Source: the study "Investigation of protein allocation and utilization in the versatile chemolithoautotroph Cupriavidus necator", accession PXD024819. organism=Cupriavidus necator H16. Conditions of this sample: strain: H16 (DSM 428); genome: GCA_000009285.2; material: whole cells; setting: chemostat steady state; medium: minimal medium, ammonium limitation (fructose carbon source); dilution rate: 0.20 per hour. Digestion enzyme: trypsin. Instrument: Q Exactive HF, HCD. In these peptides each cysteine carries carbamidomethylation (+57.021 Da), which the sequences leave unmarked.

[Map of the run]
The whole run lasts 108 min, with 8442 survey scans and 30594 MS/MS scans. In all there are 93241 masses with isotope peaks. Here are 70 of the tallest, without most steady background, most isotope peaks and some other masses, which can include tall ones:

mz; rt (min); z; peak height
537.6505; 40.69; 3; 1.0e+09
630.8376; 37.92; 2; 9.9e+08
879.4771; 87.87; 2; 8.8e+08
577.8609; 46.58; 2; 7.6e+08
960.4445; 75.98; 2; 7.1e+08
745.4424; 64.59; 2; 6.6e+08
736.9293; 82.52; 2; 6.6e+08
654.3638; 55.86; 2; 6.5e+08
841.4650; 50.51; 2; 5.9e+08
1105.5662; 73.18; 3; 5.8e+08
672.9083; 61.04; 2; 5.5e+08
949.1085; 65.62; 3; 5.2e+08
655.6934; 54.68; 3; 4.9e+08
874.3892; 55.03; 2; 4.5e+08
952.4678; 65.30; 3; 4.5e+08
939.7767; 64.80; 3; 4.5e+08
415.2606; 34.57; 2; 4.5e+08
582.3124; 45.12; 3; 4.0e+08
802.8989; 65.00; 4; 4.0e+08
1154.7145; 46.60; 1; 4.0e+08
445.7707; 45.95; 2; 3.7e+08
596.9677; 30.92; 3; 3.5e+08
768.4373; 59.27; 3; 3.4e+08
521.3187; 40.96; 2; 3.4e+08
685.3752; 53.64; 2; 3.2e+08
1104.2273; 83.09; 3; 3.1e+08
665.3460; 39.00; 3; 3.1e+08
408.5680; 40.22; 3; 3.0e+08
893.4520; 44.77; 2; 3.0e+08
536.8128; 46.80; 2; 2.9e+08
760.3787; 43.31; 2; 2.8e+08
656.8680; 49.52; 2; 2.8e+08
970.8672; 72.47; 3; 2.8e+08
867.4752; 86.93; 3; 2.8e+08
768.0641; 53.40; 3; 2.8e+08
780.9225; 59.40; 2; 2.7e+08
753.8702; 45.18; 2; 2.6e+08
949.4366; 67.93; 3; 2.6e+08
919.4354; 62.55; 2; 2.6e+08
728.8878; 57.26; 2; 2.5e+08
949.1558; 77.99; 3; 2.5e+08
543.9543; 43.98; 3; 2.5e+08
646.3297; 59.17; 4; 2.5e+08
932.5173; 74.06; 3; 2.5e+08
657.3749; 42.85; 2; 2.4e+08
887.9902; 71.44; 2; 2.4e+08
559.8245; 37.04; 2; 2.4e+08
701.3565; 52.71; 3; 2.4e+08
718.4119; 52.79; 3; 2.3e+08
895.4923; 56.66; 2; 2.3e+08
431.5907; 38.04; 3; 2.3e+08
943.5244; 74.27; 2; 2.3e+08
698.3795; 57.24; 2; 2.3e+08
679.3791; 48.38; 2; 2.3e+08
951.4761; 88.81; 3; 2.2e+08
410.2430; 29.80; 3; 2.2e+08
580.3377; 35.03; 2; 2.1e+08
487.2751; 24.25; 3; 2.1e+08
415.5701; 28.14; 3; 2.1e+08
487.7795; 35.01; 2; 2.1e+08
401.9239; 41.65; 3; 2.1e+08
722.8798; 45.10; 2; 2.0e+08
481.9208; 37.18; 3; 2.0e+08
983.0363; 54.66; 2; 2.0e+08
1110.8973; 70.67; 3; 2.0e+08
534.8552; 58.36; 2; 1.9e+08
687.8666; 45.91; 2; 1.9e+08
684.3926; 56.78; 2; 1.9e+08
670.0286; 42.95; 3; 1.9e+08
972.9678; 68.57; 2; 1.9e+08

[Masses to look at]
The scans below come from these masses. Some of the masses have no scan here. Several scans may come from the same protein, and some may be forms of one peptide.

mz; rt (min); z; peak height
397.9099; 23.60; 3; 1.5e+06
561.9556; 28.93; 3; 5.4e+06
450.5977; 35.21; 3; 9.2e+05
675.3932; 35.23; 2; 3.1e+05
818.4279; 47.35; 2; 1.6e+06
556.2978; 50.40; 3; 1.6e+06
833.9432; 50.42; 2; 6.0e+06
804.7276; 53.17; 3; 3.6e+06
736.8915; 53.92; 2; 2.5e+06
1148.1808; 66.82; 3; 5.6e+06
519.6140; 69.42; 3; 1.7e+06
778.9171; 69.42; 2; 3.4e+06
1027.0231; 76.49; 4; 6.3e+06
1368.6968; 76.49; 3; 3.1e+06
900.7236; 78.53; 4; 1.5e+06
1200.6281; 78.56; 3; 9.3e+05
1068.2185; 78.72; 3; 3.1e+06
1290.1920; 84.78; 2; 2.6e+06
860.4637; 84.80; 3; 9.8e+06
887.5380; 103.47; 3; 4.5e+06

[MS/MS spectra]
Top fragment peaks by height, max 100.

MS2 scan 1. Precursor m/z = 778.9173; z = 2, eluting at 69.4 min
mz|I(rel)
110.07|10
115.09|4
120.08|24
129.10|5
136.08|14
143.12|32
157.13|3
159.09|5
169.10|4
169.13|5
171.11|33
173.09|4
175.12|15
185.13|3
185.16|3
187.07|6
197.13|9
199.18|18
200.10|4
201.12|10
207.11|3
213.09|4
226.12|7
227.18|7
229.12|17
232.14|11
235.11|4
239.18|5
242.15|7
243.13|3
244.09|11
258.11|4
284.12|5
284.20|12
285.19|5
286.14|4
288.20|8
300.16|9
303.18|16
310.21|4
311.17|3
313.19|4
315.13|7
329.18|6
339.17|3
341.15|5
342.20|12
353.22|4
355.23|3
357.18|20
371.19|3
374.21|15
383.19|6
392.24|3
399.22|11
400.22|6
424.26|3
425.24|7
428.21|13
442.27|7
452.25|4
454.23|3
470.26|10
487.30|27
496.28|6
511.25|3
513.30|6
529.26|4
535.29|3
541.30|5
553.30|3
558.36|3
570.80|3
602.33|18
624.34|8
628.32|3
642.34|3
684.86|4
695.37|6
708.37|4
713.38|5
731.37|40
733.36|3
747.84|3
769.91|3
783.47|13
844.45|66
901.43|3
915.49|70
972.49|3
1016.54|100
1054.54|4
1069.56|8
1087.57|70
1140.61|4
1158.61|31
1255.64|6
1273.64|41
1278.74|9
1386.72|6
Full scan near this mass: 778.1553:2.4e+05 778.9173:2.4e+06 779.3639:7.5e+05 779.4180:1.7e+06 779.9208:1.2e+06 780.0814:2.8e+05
Rank 1: GLLDAATALEDLAAGR, 0.99
Ion assignments:
  1016.54 y10
  915.49 y9
  1087.57 y11
  844.45 y8
  1273.64 y13
  731.37 y7
  171.11 b2
  143.12 a2
  1158.61 y12
  487.30 y5
  602.33 y6
  199.18 int LL-28
  229.12 int LD
  303.18 y3
  175.12 y1
  374.21 y4
  284.20 b3
  342.20 int LLD
  399.22 b4
  232.14 y2
  470.26 b5
  201.12 int LD-28
  300.16 int LDA
  1069.56 y11-18
  624.34 b7-18
  227.18 int LL
  442.27 a5
  513.30 a6
  187.07 int DA
  1386.72 y14
  695.37 b8-18
  1255.64 y13-18
  541.30 b6
  713.38 b8
  313.19 int LAAG
  1140.61 y12-18
  452.25 b5-18
  200.10 int AAG
  173.09 int AT
  258.11 int DAA
  684.86 y14-18^2
  769.91 p-18^2
  535.29 y11-18^2
  642.34 b7
  371.19 int LDAA
  570.80 y12-18^2
  185.13 int AL
  243.13 int LE
  628.32 y13-18^2
  157.13 int AL-28

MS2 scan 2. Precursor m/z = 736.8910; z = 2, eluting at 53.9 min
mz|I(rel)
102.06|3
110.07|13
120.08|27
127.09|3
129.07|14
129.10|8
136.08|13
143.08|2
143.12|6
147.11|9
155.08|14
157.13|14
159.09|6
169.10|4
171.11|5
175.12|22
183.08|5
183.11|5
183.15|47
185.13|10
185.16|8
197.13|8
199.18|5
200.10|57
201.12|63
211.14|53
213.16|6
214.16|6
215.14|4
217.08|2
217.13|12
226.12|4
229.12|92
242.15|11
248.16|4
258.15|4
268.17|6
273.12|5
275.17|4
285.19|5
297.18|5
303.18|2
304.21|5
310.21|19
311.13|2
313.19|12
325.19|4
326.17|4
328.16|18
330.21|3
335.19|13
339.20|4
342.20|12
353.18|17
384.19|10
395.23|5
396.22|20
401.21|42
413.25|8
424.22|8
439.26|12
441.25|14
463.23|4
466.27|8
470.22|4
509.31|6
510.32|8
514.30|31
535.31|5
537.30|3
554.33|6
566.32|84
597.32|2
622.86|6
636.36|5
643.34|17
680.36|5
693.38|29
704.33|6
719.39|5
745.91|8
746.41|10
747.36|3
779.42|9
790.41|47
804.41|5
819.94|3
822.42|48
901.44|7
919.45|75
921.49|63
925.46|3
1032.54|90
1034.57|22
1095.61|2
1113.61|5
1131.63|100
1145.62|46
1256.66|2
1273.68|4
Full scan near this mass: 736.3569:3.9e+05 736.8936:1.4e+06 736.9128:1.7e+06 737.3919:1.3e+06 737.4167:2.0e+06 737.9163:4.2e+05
Rank 1: GAAQLLEFELPER, 0.99
Ion assignments:
  1032.54 y8
  919.45 y7
  200.10 b3
  790.41 y6
  1145.62 y9
  401.21 y3
  514.30 y4
  120.08 Imm-F
  175.12 y1
  328.16 b4
  643.34 y5
  441.25 b5
  129.07 b2
  313.19 int AQL
  384.19 y3-17
  424.22 b5-17
  413.25 a5
  901.44 y7-18
  554.33 b6
  1273.68 y10
  102.06 Imm-E
  537.30 b6-17
  311.13 b4-17
  1256.66 y10-17
Probably co-isolated: DLLPLVEGTTVSTK [z=2] - y1 147.11, b2 229.12, y2 248.16, y3 335.19, b3 342.20, b4 439.26, y5 535.31, y6 636.36, y7 693.38, y8 822.42, y9 921.49, y10 1034.57, y11 1131.63

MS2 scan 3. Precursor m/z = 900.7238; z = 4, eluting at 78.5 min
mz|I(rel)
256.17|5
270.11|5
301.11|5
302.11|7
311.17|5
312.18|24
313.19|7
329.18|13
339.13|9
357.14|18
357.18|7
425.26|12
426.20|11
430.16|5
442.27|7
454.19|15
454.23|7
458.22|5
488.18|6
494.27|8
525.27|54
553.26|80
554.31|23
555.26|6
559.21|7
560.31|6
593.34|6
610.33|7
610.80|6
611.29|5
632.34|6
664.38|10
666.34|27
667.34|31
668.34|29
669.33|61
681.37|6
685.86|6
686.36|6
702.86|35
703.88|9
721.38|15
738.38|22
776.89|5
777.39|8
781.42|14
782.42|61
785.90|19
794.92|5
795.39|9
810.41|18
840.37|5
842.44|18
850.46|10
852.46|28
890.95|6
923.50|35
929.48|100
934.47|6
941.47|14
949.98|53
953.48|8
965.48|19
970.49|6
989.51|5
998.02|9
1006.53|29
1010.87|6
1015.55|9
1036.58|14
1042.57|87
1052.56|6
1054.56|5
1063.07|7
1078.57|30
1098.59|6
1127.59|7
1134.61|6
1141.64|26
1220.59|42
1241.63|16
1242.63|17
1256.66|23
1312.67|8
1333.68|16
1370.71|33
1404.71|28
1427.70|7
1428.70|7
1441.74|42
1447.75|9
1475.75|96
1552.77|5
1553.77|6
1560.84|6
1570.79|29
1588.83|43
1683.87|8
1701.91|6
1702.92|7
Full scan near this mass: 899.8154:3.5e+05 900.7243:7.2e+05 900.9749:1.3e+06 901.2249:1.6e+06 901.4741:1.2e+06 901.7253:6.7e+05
Rank 1: (pyro)-QTSGPVLERPGDLAALLTNLEANDVLFIDEIHR, 0.99
Ion assignments:
  929.48 y7
  1475.75 b15
  1042.57 y8
  553.26 b6
  782.42 y6
  669.33 y5
  525.27 a6
  949.98 y16^2
  1588.83 b16
  1220.59 b12
  1441.74 y12
  702.86 b14^2
  1370.71 y11
  667.34 b13^2
  1006.53 y17^2
  1570.79 y13
  1404.71 b14
  666.34 b7
  1141.64 y9
  312.18 y2
  554.31 y4
  1256.66 y10
  738.38 b15^2
  785.90 y13^2
  357.14 b4
  842.44 y14^2
  1333.68 b13
  454.19 b5
  721.38 y12^2
  941.47 y16-17^2
  329.18 int LTN
  425.26 y3
  426.20 a5
  795.39 b8
  998.02 y17-17^2
  339.13 b4-18
  1447.75 a15
  1015.55 b20^2
  777.39 y13-18^2 iso1
  1683.87 y14
  357.18 int NLE
  1702.92 b17 iso1
  1063.07 y18^2
  454.23 int PGDLA
  442.27 int LLTN
  1098.59 y19^2
  686.36 y11^2 iso1
  685.86 y11^2
  1560.84 a16
  1701.91 b17
  1553.77 y13-17
  934.47 b9-17
  610.80 b12^2
  890.95 y15-17^2
  270.11 int PGD
  430.16 int EAND
  1552.77 y13-18
  1054.56 y18-17^2
  458.22 int TNLE
  311.17 int LTN-18
  256.17 int LAA
  776.89 y13-18^2
  794.92 b16^2
  301.11 int AND

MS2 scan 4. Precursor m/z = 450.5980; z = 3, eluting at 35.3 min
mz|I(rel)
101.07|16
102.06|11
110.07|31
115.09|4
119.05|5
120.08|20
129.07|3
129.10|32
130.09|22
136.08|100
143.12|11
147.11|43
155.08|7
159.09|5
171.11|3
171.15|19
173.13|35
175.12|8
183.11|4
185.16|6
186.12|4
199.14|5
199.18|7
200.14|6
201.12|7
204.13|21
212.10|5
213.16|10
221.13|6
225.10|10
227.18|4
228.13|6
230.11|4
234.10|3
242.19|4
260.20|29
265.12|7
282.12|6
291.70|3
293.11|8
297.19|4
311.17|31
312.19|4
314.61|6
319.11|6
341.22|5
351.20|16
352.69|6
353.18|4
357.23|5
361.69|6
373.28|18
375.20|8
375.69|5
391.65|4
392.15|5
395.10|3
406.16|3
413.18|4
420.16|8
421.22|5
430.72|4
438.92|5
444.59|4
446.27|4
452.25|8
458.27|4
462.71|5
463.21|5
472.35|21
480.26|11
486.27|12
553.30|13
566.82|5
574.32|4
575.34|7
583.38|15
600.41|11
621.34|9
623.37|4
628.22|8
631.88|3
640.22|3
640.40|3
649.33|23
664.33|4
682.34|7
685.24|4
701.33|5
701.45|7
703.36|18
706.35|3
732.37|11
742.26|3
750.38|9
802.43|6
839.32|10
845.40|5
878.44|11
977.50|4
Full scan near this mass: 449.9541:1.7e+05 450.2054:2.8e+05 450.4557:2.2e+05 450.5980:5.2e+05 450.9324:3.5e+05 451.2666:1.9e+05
Rank 1: SLREYTQVIIK, 0.99
Ion assignments:
  136.08 Imm-Y
  147.11 y1
  173.13 a2
  129.10 y1-18
  260.20 y2
  649.33 b5
  130.09 y1-17
  472.35 y4
  373.28 y3
  101.07 Imm-Q
  583.38 y5-17
  486.27 b4
  878.44 b7
  102.06 Imm-E
  480.26 b8-18^2
  600.41 y5
  732.37 b6-18
  213.16 int VI
  750.38 b6
  621.34 a5
  293.11 int EY
  265.12 int YT
  199.18 int II-28
  201.12 b2
  575.34 y9^2
  701.45 y6
  228.13 int QV
  200.14 int QV-28
  185.16 int VI-28
  566.82 y9-17^2
  212.10 int TQ-18
  357.23 b3
  375.69 b6^2
  341.22 int QVI
  230.11 int TQ
  227.18 int II
  242.19 y2-18
  444.59 p-18^3
  183.11 b2-18
  977.50 b8
  430.72 b7-18^2
  458.27 a4
  623.37 y10-17^2
  631.88 y10^2

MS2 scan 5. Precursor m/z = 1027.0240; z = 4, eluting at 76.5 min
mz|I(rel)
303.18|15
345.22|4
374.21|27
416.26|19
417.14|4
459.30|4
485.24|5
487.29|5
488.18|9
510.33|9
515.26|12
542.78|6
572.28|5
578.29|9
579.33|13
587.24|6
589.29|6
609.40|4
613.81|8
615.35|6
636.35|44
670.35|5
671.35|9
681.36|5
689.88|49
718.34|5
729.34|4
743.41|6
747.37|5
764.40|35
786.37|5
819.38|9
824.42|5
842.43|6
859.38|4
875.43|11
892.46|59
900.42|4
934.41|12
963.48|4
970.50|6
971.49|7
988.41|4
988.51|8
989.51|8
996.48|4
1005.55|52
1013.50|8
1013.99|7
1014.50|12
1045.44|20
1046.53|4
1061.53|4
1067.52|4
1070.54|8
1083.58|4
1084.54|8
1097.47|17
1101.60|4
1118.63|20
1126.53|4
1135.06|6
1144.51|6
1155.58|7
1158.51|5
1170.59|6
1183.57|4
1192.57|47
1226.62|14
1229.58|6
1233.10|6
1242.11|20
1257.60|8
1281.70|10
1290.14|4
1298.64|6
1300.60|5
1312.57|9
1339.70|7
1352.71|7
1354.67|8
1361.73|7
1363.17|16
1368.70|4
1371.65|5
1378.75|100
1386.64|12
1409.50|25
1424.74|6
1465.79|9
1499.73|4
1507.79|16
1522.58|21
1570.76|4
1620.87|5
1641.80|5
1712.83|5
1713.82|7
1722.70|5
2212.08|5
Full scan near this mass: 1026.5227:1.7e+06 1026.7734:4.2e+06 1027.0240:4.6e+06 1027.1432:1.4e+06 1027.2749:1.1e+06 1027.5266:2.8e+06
Rank 1: FGGGPVGVDNLAAAIGEERDTIEDVLEPYLIQQGYLQR via the M+2 peak, 0.99
Ion assignments:
  1378.75 y11
  892.46 y7
  1005.55 y8
  689.88 y11^2
  1192.57 b24^2
  636.35 y5
  764.40 y6
  374.21 int PYL
  1118.63 y9
  1242.11 b25^2
  416.26 y3
  1507.79 y12
  1363.17 b27^2
  303.18 y2
  1226.62 b14
  579.33 y4
  1014.50 b21^2 iso1
  515.26 b6
  875.43 y7-17
  1281.70 y10
  671.35 b8
  989.51 y8-17 iso1
  1084.54 b12
  1070.54 b22^2
  1013.50 b11
  988.51 y8-17
  1155.58 b13
  1013.99 b21^2
  1339.70 b15
  1361.73 y11-17
  1233.10 b25-18^2
  615.35 int PYLIQ
  743.41 int PYLIQQ
  1135.06 b23^2
  1298.64 b26^2
  747.37 y6-17
  681.36 y11-17^2
  786.37 b9
  572.28 b7
  487.29 int PYLI
  1620.87 y13
  1067.52 b12-17
  996.48 b11-17
  1290.14 b26-17^2
  1061.53 b22-18^2
  900.42 b10
  1101.60 y9-17
  1183.57 b24-18^2

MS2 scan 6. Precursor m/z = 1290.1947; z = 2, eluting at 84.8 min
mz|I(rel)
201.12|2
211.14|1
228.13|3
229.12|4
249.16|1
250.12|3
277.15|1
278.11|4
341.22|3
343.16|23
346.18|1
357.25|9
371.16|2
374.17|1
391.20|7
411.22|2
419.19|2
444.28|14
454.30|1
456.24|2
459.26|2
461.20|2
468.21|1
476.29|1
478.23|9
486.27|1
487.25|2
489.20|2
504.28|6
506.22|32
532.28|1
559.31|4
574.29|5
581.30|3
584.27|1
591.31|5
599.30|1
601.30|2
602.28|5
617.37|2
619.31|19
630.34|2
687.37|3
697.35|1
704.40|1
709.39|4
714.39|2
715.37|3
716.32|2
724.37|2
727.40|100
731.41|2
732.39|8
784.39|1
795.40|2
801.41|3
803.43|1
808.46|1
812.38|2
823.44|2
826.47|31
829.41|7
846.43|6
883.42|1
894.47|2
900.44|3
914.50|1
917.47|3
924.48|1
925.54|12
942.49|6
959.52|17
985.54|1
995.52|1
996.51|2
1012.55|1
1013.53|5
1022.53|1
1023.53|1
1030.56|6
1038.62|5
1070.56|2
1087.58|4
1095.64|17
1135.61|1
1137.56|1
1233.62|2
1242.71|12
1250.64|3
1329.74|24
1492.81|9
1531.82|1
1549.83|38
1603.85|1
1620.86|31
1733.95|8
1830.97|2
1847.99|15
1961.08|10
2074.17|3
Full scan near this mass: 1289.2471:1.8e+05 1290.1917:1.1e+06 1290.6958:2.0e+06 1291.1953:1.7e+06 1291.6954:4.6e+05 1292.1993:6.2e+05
Rank 1: DLNYIINLAGYSFGLVVPADSPIK, 0.99
Ion assignments:
  727.40 y7
  1549.83 y15
  506.22 b4
  1620.86 y16
  826.47 y8
  1329.74 y13
  343.16 b3
  619.31 b5
  959.52 b8
  1095.64 y11
  1847.99 y18
  444.28 y4
  925.54 y9
  1242.71 y12
  1961.08 y19
  478.23 a4
  357.25 y3
  1492.81 y14
  1733.95 y17
  732.39 b6
  391.20 int LNY
  829.41 b7-17
  942.49 b8-17
  1030.56 b9
  504.28 int LNYI
  846.43 b7
  1013.53 b9-17
  591.31 a5
  602.28 b5-17
  1038.62 y10
  559.31 y5
  709.39 y7-18
  229.12 b2
  278.11 int NY
  1087.58 b10
  228.13 int LN
  250.12 int NY-28
  1250.64 b11
  341.22 int IIN
  581.30 int PADSPI
  715.37 b6-17
  2074.17 y20
  371.16 int PADS
  601.30 b5-18
  1070.56 b10-17
  714.39 b6-18
  1233.62 b11-17
  201.12 a2
  1830.97 y18-17
  489.20 b4-17
  630.34 y6
  277.15 int YI
  468.21 int PADSP
  1531.82 y15-18
  808.46 y8-18
  454.30 int IINL
  704.40 a6
  249.16 int YI-28
  211.14 int PI
  1012.55 b9-18

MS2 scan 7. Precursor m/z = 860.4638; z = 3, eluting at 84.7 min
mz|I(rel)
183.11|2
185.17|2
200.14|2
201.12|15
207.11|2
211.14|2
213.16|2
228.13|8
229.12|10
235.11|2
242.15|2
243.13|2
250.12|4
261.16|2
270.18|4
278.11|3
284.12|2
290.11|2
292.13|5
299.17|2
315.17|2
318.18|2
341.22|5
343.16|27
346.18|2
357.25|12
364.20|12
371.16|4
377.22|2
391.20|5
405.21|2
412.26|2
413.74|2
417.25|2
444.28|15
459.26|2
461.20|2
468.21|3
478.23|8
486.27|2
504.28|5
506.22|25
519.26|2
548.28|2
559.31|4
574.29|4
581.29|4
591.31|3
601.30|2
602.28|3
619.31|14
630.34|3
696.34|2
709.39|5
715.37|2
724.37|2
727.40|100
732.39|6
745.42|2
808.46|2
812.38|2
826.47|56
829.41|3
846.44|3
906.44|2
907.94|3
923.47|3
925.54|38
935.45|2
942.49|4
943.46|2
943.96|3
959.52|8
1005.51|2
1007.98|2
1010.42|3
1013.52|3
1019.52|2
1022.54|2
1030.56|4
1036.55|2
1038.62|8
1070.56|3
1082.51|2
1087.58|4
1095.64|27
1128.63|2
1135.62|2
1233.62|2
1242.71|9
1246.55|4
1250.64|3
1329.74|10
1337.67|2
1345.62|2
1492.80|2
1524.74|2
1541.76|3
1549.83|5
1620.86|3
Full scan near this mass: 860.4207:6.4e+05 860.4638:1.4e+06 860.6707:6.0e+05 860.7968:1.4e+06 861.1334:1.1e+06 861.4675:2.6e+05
The same neutral mass as scan 6, in a different charge state and at about the same time. The peaks in common include that scan's y9, y10, y11, y12, y13, y14, y15 and y16.
Rank 1: DLNYIINLAGYSFGLVVPADSPIK, 0.99
Ion assignments:
  727.40 y7
  826.47 y8
  925.54 y9
  343.16 b3
  1095.64 y11
  506.22 b4
  444.28 y4
  201.12 a2
  619.31 b5
  364.20 y7^2
  357.25 y3
  229.12 b2
  1329.74 y13
  1242.71 y12
  478.23 a4
  959.52 b8
  1038.62 y10
  228.13 int LN
  732.39 b6
  292.13 int AGY
  1549.83 y15
  391.20 int LNY
  341.22 int IIN
  709.39 y7-18
  504.28 int LNYI
  559.31 y5
  1030.56 b9
  250.12 int NY-28
  1087.58 b10
  942.49 b8-17
  581.29 int PADSPI
  371.16 int PADS
  270.18 int GLV
  602.28 b5-17
  1013.52 b9-17
  278.11 int NY
  1070.56 b10-17
  630.34 y6
  1620.86 y16
  829.41 b7-17
  846.44 b7
  1250.64 b11
  591.31 a5
  468.21 int PADSP
  1541.76 b14
  405.21 int LAGY
  207.11 int SF-28
  284.12 int PAD
  213.16 int LV
  715.37 b6-17
  413.74 y8^2
  318.18 int FGL
  808.46 y8-18
  235.11 int SF
  299.17 int NLA
  315.17 a3
  242.15 int LAG
  1233.62 b11-17
  200.14 int LN-28
  417.25 int FGLV
  211.14 int PI
  1524.74 b14-17
  412.26 int INLA
  1492.80 y14
  185.17 int LV-28
  601.30 b5-18
  1337.67 b12

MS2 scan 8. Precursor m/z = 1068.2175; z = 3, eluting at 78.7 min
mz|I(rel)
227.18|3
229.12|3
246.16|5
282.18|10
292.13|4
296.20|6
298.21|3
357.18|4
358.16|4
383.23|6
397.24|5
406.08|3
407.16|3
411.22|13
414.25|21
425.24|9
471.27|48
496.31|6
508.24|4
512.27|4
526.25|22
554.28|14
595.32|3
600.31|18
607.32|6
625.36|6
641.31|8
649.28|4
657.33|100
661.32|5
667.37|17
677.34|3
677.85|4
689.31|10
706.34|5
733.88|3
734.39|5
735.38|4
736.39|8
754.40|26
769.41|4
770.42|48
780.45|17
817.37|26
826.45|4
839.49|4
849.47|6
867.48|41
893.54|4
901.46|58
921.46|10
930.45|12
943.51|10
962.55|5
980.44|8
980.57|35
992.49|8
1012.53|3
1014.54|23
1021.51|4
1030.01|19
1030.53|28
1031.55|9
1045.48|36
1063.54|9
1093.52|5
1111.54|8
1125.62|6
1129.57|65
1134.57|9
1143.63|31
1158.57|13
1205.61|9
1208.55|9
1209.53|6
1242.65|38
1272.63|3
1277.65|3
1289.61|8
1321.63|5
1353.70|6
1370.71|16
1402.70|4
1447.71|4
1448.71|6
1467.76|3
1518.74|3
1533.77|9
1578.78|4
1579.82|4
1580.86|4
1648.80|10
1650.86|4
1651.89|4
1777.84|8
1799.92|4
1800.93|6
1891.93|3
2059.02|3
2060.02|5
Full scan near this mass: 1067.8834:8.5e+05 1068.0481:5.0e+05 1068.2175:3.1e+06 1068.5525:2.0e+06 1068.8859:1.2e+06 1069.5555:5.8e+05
Rank 1: LSPVVEEILYPALEDYQIDIMIGEGPAAR via the M+1 peak, 0.99
Ion assignments:
  657.33 y7
  1129.57 y11
  901.46 y9
  471.27 y5
  770.42 y8
  867.48 b8
  1242.65 y12
  980.57 b9
  1143.63 b10
  754.40 b7
  1014.54 y10
  526.25 int PALED
  414.25 y4
  1030.01 y19^2
  600.31 y6
  667.37 int PVVEEI
  1370.71 y13
  554.28 int PVVEE
  411.22 int PALE
  689.31 int PALEDY
  282.18 int PAL
  1648.80 y15
  1533.77 y14
  425.24 int PVVE
  1111.54 y20^2
  736.39 b7-18
  1777.84 y16
  296.20 int PVV
  849.47 b8-18
  1125.62 b10-18
  496.31 b5
  383.23 int SPVV
  625.36 b6
  962.55 b9-18
  397.24 b4
  246.16 y2
  2060.02 y19 iso1
  357.18 int QID
  292.13 int YQ
  839.49 a8
  358.16 int VEE
  1650.86 b15-18
  677.85 y13-17^2 iso1
  2059.02 y19
  677.34 y13-17^2
  229.12 int VE
  407.16 int DYQ
  227.18 int IL

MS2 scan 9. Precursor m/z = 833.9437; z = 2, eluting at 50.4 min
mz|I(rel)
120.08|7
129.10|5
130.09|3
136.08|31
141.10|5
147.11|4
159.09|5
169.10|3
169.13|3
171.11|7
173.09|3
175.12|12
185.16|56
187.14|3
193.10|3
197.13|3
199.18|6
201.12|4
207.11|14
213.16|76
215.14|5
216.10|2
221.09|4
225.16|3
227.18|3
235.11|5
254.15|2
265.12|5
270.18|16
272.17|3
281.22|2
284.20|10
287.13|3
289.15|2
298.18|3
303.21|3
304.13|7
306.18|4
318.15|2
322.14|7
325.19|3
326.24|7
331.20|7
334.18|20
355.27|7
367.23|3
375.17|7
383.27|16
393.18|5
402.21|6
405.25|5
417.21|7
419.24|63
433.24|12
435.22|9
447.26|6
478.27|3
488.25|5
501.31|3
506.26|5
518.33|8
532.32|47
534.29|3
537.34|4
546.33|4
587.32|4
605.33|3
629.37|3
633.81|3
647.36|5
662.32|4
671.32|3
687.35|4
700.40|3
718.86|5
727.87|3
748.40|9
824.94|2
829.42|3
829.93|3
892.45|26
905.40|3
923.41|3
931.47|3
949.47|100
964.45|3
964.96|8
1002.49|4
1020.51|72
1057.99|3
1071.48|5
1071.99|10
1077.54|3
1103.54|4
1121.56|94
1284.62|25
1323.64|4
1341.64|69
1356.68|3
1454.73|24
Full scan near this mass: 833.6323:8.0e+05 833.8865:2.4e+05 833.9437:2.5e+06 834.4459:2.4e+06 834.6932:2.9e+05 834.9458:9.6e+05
Rank 1: LVIGYTAGGSTDIPFR, 0.99
Ion assignments:
  949.47 y9
  1121.56 y11
  213.16 b2
  1020.51 y10
  1341.64 y13
  419.24 y3
  185.16 a2
  532.32 y4
  136.08 Imm-Y
  892.45 y8
  1284.62 y12
  1454.73 y14
  334.18 int IGY
  270.18 int VIG
  383.27 b4
  175.12 y1
  433.24 int VIGY
  748.40 y6
  435.22 int IGYT
  518.33 a5
  304.13 int GYT-18
  171.11 int IG
  322.14 int GYT
  355.27 a4
  120.08 Imm-F
  326.24 b3
  402.21 y3-17
  647.36 y5
  393.18 int GYTA
  265.12 int YT
  718.86 y14-18^2
  1103.54 y11-18
  546.33 b5
  1323.64 y13-18
  221.09 int GY
  1002.49 y10-18
  662.32 y13-18^2
  931.47 y9-18
  629.37 b6-18
  173.09 int TA
  671.32 y13^2
  633.81 y12-18^2
  193.10 int GY-28
  287.13 int TAGG
  727.87 y14^2
  700.40 b7-18
  824.94 p-18^2

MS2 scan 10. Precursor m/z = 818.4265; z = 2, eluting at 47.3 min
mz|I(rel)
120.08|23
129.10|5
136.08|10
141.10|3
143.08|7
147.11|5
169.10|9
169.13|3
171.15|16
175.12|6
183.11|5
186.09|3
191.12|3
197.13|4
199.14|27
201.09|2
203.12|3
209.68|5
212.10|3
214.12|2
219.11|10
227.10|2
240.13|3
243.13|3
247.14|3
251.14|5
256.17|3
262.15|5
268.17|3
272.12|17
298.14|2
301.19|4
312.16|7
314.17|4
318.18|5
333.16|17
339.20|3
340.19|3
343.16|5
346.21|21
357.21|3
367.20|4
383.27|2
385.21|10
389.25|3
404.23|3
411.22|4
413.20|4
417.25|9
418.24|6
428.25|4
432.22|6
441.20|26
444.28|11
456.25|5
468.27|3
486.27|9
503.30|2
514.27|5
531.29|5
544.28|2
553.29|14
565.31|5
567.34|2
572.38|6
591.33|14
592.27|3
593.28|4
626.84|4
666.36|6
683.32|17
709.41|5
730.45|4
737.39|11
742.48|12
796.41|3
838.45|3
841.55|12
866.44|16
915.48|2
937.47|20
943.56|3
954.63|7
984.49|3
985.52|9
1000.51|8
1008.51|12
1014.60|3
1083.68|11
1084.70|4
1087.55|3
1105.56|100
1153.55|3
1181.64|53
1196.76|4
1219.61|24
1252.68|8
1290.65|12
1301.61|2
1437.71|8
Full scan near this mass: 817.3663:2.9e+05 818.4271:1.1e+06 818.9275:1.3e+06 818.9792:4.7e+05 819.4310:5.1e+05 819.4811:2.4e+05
Rank 1: VVFANPAAEATFGVSR, 0.99
Ion assignments:
  1105.56 y11
  199.14 b2
  1219.61 y12
  120.08 Imm-F
  346.21 b3
  937.47 y9
  272.12 int AAE
  333.16 int FAN
  866.44 y8
  171.15 a2
  553.29 y11^2
  1008.51 y10
  1290.65 y13
  737.39 y7
  219.11 int FA
  169.10 int PA
  417.25 b4
  1437.71 y14
  143.08 int AA
  666.36 y6
  432.22 int VFAN
  175.12 y1
  418.24 y4
  343.16 int AAEA
  514.27 b5-17
  531.29 b5
  318.18 int VFA
  565.31 y5
  262.15 y2
  191.12 int FA-28
  141.10 int PA-28
  247.14 int VF
  212.10 int NP
  186.09 int AN
  1087.55 y11-18
  240.13 int PAA
  389.25 a4
  503.30 a5
  201.09 int AE
  544.28 y11-18^2

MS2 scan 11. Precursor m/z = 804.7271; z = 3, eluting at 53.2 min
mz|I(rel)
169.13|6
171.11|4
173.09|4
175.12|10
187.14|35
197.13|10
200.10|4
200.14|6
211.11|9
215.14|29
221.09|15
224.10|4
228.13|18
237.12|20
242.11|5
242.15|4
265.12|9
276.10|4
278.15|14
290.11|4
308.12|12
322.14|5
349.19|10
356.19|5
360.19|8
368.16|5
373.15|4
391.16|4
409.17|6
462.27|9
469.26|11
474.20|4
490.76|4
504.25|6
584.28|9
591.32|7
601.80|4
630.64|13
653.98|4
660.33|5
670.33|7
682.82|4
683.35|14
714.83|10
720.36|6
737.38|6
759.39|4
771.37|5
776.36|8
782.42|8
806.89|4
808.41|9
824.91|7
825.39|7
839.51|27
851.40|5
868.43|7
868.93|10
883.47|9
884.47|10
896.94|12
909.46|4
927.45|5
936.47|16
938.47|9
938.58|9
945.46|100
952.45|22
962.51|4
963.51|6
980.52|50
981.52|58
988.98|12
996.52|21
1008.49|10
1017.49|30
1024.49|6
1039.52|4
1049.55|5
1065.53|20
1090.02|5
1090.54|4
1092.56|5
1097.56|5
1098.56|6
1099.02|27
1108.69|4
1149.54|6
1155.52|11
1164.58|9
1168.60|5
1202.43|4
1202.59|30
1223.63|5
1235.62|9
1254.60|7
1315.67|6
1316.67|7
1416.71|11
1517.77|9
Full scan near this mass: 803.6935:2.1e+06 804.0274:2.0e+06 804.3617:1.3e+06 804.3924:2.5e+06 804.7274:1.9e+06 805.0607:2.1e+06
Rank 1: LTYGSPGSMTTLHLTMEELAMK via the M+1 peak, 0.99
Ion assignments:
  945.46 y17^2
  187.14 a2
  1017.49 y19^2
  1202.59 y10
  215.14 b2
  1099.02 y20^2
  952.45 y8
  1065.53 y9
  237.12 int TY-28
  221.09 int YG
  278.15 y2
  896.94 y16^2
  308.12 int YGS
  988.98 y18^2
  1416.71 y12
  349.19 y3
  1008.49 y19-18^2
  197.13 b2-18
  265.12 int TY
  462.27 y4
  1517.77 y13
  360.19 b3-18
  1316.67 y11 iso1
  591.32 y5
  868.43 y15^2
  824.91 y14^2
  1315.67 y11
  409.17 int TYGS
  504.25 b5-18
  720.36 y6
  1149.54 y21^2
  322.14 int TYG
  242.11 int GSP
  851.40 y7
  1090.02 y20-18^2
  601.80 y10^2
  759.39 y13^2
  224.10 int GSP-18
  474.20 int PGSMT
  373.15 int PGSM
  276.10 int GSM
  290.11 int YGS-18

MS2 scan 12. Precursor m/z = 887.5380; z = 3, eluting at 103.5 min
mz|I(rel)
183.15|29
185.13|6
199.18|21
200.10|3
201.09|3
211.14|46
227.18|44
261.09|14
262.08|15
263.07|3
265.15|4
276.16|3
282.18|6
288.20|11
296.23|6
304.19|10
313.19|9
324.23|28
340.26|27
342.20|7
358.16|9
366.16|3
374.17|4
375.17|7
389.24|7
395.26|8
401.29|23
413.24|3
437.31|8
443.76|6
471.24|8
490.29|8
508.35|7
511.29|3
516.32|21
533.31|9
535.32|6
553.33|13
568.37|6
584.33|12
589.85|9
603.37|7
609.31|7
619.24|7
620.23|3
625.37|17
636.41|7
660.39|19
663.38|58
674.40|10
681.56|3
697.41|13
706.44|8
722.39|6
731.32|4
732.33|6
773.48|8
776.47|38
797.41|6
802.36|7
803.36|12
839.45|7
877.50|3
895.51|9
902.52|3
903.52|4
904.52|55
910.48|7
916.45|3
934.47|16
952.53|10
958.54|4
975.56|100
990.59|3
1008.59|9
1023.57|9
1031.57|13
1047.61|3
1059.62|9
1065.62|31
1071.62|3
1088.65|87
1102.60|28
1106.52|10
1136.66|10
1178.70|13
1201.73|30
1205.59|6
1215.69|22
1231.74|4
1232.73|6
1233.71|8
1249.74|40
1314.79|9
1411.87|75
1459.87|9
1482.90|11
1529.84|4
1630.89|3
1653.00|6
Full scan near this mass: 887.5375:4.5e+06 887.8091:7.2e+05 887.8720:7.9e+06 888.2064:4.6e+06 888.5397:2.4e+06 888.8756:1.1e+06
Rank 1: LLLLDEPTLGLAPLIIAQIFDIIR, 0.99
Ion assignments:
  975.56 y8
  1088.65 y9
  1411.87 y12
  663.38 y5
  904.52 y7
  211.14 int PL
  227.18 b2
  1249.74 b12
  776.47 y6
  1065.62 b10
  1201.73 y10
  183.15 int PL-28
  324.23 int PLI
  340.26 b3
  401.29 y3
  516.32 y4
  199.18 a2
  1178.70 b11
  553.33 int PTLGLA
  697.41 b6
  288.20 y2
  1482.90 y13
  1008.59 b9
  1459.87 b14
  358.16 int LDE
  313.19 int IAQ
  895.51 b8
  437.31 int PLII
  471.24 int LLDE
  706.44 y12^2
  395.26 int LAPL
  342.20 int LLD
  636.41 int PLIIAQ
  508.35 int PLIIA
  282.18 int LAP
  185.13 int LA
  568.37 b5
  443.76 y7-18^2
  1653.00 y15
  1231.74 b12-18
  958.54 y8-17
  200.10 int AQ
  1071.62 y9-17
  990.59 b9-18
  877.50 b8-18
  1047.61 b10-18

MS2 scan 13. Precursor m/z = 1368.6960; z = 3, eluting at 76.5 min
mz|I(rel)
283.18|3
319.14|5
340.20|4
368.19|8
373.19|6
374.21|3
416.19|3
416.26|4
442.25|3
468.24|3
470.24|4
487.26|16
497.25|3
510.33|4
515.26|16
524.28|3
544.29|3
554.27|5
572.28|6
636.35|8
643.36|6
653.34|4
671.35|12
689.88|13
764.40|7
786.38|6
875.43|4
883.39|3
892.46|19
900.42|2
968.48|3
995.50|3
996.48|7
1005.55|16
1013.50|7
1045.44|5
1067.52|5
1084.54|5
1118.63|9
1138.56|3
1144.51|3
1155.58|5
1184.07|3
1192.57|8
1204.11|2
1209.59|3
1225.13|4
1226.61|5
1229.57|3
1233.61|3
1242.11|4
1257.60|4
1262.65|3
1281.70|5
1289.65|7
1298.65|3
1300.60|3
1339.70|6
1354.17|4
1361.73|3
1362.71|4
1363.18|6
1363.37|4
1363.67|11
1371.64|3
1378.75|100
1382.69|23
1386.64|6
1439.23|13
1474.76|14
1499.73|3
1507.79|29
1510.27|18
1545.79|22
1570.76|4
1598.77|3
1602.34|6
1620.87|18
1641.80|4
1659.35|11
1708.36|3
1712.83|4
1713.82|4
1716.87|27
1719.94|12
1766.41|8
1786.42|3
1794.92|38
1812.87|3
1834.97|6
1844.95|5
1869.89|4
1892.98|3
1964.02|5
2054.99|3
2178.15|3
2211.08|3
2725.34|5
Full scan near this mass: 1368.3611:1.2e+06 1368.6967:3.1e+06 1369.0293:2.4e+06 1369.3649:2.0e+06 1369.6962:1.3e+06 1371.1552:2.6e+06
Rank 1: FGGGPVGVDNLAAAIGEERDTIEDVLEPYLIQQGYLQR via the M+1 peak, 0.99
Ion assignments:
  1378.75 y11
  1794.92 y32^2
  1507.79 y12
  1716.87 y30^2
  1382.69 y23^2
  1545.79 y27^2
  892.46 y7
  1620.87 y13
  1510.27 y26^2
  1005.55 y8
  515.26 b6
  487.26 a6
  1474.76 y25^2
  689.88 y11^2
  1439.23 y24^2
  1719.94 y14
  671.35 b8
  1659.35 y29^2
  1363.67 b27^2 iso1
  1118.63 y9
  1766.41 y31^2
  636.35 y5
  1192.57 b24^2
  764.40 y6
  1013.50 b11
  996.48 b11-17
  1289.65 y21^2
  1602.34 y28^2
  1339.70 b15
  1363.18 b27^2
  786.38 b9
  1834.97 y15
  643.36 a8
  572.28 b7
  1281.70 y10
  1084.54 b12
  1155.58 b13
  554.27 b7-18
  1226.61 b14
  1964.02 y16
  2725.34 b27
  319.14 b4
  1067.52 b12-17
  653.34 b8-18
  1242.11 b25^2
  1354.17 y22^2
  875.43 y7-17
  1225.13 y20^2
  416.26 y3
  374.21 int PYL
  544.29 a7
  1708.36 y30-17^2
  1138.56 b13-17
  995.50 b11-18
  497.25 b6-18
  1298.65 b26^2
  1209.59 b14-17
  416.19 b5
  468.24 int PVGVD
  883.39 b10-17
  1184.07 b24-17^2
  1892.98 y34^2
  1361.73 y11-17
  2178.15 y18
  900.42 b10

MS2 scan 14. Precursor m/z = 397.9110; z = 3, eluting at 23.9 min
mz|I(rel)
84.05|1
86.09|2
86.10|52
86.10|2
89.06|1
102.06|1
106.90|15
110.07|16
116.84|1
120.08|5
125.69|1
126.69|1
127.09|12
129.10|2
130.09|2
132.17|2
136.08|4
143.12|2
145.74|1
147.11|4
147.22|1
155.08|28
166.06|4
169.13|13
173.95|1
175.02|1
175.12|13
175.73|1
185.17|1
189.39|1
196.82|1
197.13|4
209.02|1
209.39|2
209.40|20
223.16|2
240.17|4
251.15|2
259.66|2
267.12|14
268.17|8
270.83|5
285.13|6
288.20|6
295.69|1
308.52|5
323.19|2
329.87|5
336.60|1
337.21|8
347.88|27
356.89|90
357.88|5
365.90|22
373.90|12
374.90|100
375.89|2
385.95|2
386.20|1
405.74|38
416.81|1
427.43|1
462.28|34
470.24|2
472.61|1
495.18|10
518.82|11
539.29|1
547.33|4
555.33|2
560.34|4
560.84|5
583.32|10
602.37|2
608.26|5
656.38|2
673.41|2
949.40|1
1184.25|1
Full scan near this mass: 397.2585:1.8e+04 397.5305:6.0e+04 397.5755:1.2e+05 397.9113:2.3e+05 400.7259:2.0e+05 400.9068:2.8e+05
Rank 1: none found

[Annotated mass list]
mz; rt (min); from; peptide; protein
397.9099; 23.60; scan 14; no label; -
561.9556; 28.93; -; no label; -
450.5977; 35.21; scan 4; SLREYTQVIIK; ntrB
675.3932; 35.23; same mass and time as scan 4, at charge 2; SLREYTQVIIK; ntrB
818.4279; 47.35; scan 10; VVFANPAAEATFGVSR; ntrB
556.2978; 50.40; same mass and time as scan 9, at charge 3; LVIGYTAGGSTDIPFR; UPF0065 protein in gbd 5'region (Q44018)
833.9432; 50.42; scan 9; LVIGYTAGGSTDIPFR; UPF0065 protein in gbd 5'region (Q44018)
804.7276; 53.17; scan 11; LTYGSPGSMTTLHLTMEELAMK via the M+1 peak; UPF0065 protein in gbd 5'region (Q44018)
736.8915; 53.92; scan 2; GAAQLLEFELPER; ntrB
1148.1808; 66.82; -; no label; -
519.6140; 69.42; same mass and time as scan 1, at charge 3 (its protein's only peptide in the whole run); GLLDAATALEDLAAGR; Uncharacterized protein (Q0K277) (rests on one peptide)
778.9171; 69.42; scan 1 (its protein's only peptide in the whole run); GLLDAATALEDLAAGR; Uncharacterized protein (Q0K277) (rests on one peptide)
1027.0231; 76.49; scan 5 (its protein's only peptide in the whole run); FGGGPVGVDNLAAAIGEERDTIEDVLEPYLIQQGYLQR via the M+2 peak; ruvB (rests on one peptide)
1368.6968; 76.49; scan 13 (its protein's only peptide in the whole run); FGGGPVGVDNLAAAIGEERDTIEDVLEPYLIQQGYLQR via the M+1 peak; ruvB (rests on one peptide)
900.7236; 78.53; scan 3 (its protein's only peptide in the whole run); (pyro)-QTSGPVLERPGDLAALLTNLEANDVLFIDEIHR; ruvB (rests on one peptide)
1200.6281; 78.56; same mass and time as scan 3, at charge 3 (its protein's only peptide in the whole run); (pyro)-QTSGPVLERPGDLAALLTNLEANDVLFIDEIHR; ruvB (rests on one peptide)
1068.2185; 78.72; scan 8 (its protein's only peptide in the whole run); LSPVVEEILYPALEDYQIDIMIGEGPAAR via the M+1 peak; ruvB (rests on one peptide)
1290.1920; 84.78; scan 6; DLNYIINLAGYSFGLVVPADSPIK; UPF0065 protein in gbd 5'region (Q44018)
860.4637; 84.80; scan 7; DLNYIINLAGYSFGLVVPADSPIK; UPF0065 protein in gbd 5'region (Q44018)
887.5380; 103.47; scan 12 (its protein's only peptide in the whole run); LLLLDEPTLGLAPLIIAQIFDIIR; livF1 (rests on one peptide)

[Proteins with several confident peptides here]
- Scans 2, 4 and 10: 3 peptides of Sensory histidine kinase/phosphatase NtrB (ntrB, Q0K992). These scans cover residues 65-80 and 189-212 of its 392 residues.
- Scans 3, 5, 8 and 13: 3 peptides of Holliday junction branch migration complex subunit RuvB (ruvB, Q0KEC4). These scans cover residues 92-153 and 283-320 of its 352 residues.
- Scans 6, 7, 9 and 11: 3 peptides of UPF0065 protein in gbd 5'region (Q44018). These scans cover residues 40-55, 119-142 and 158-179 of its 327 residues.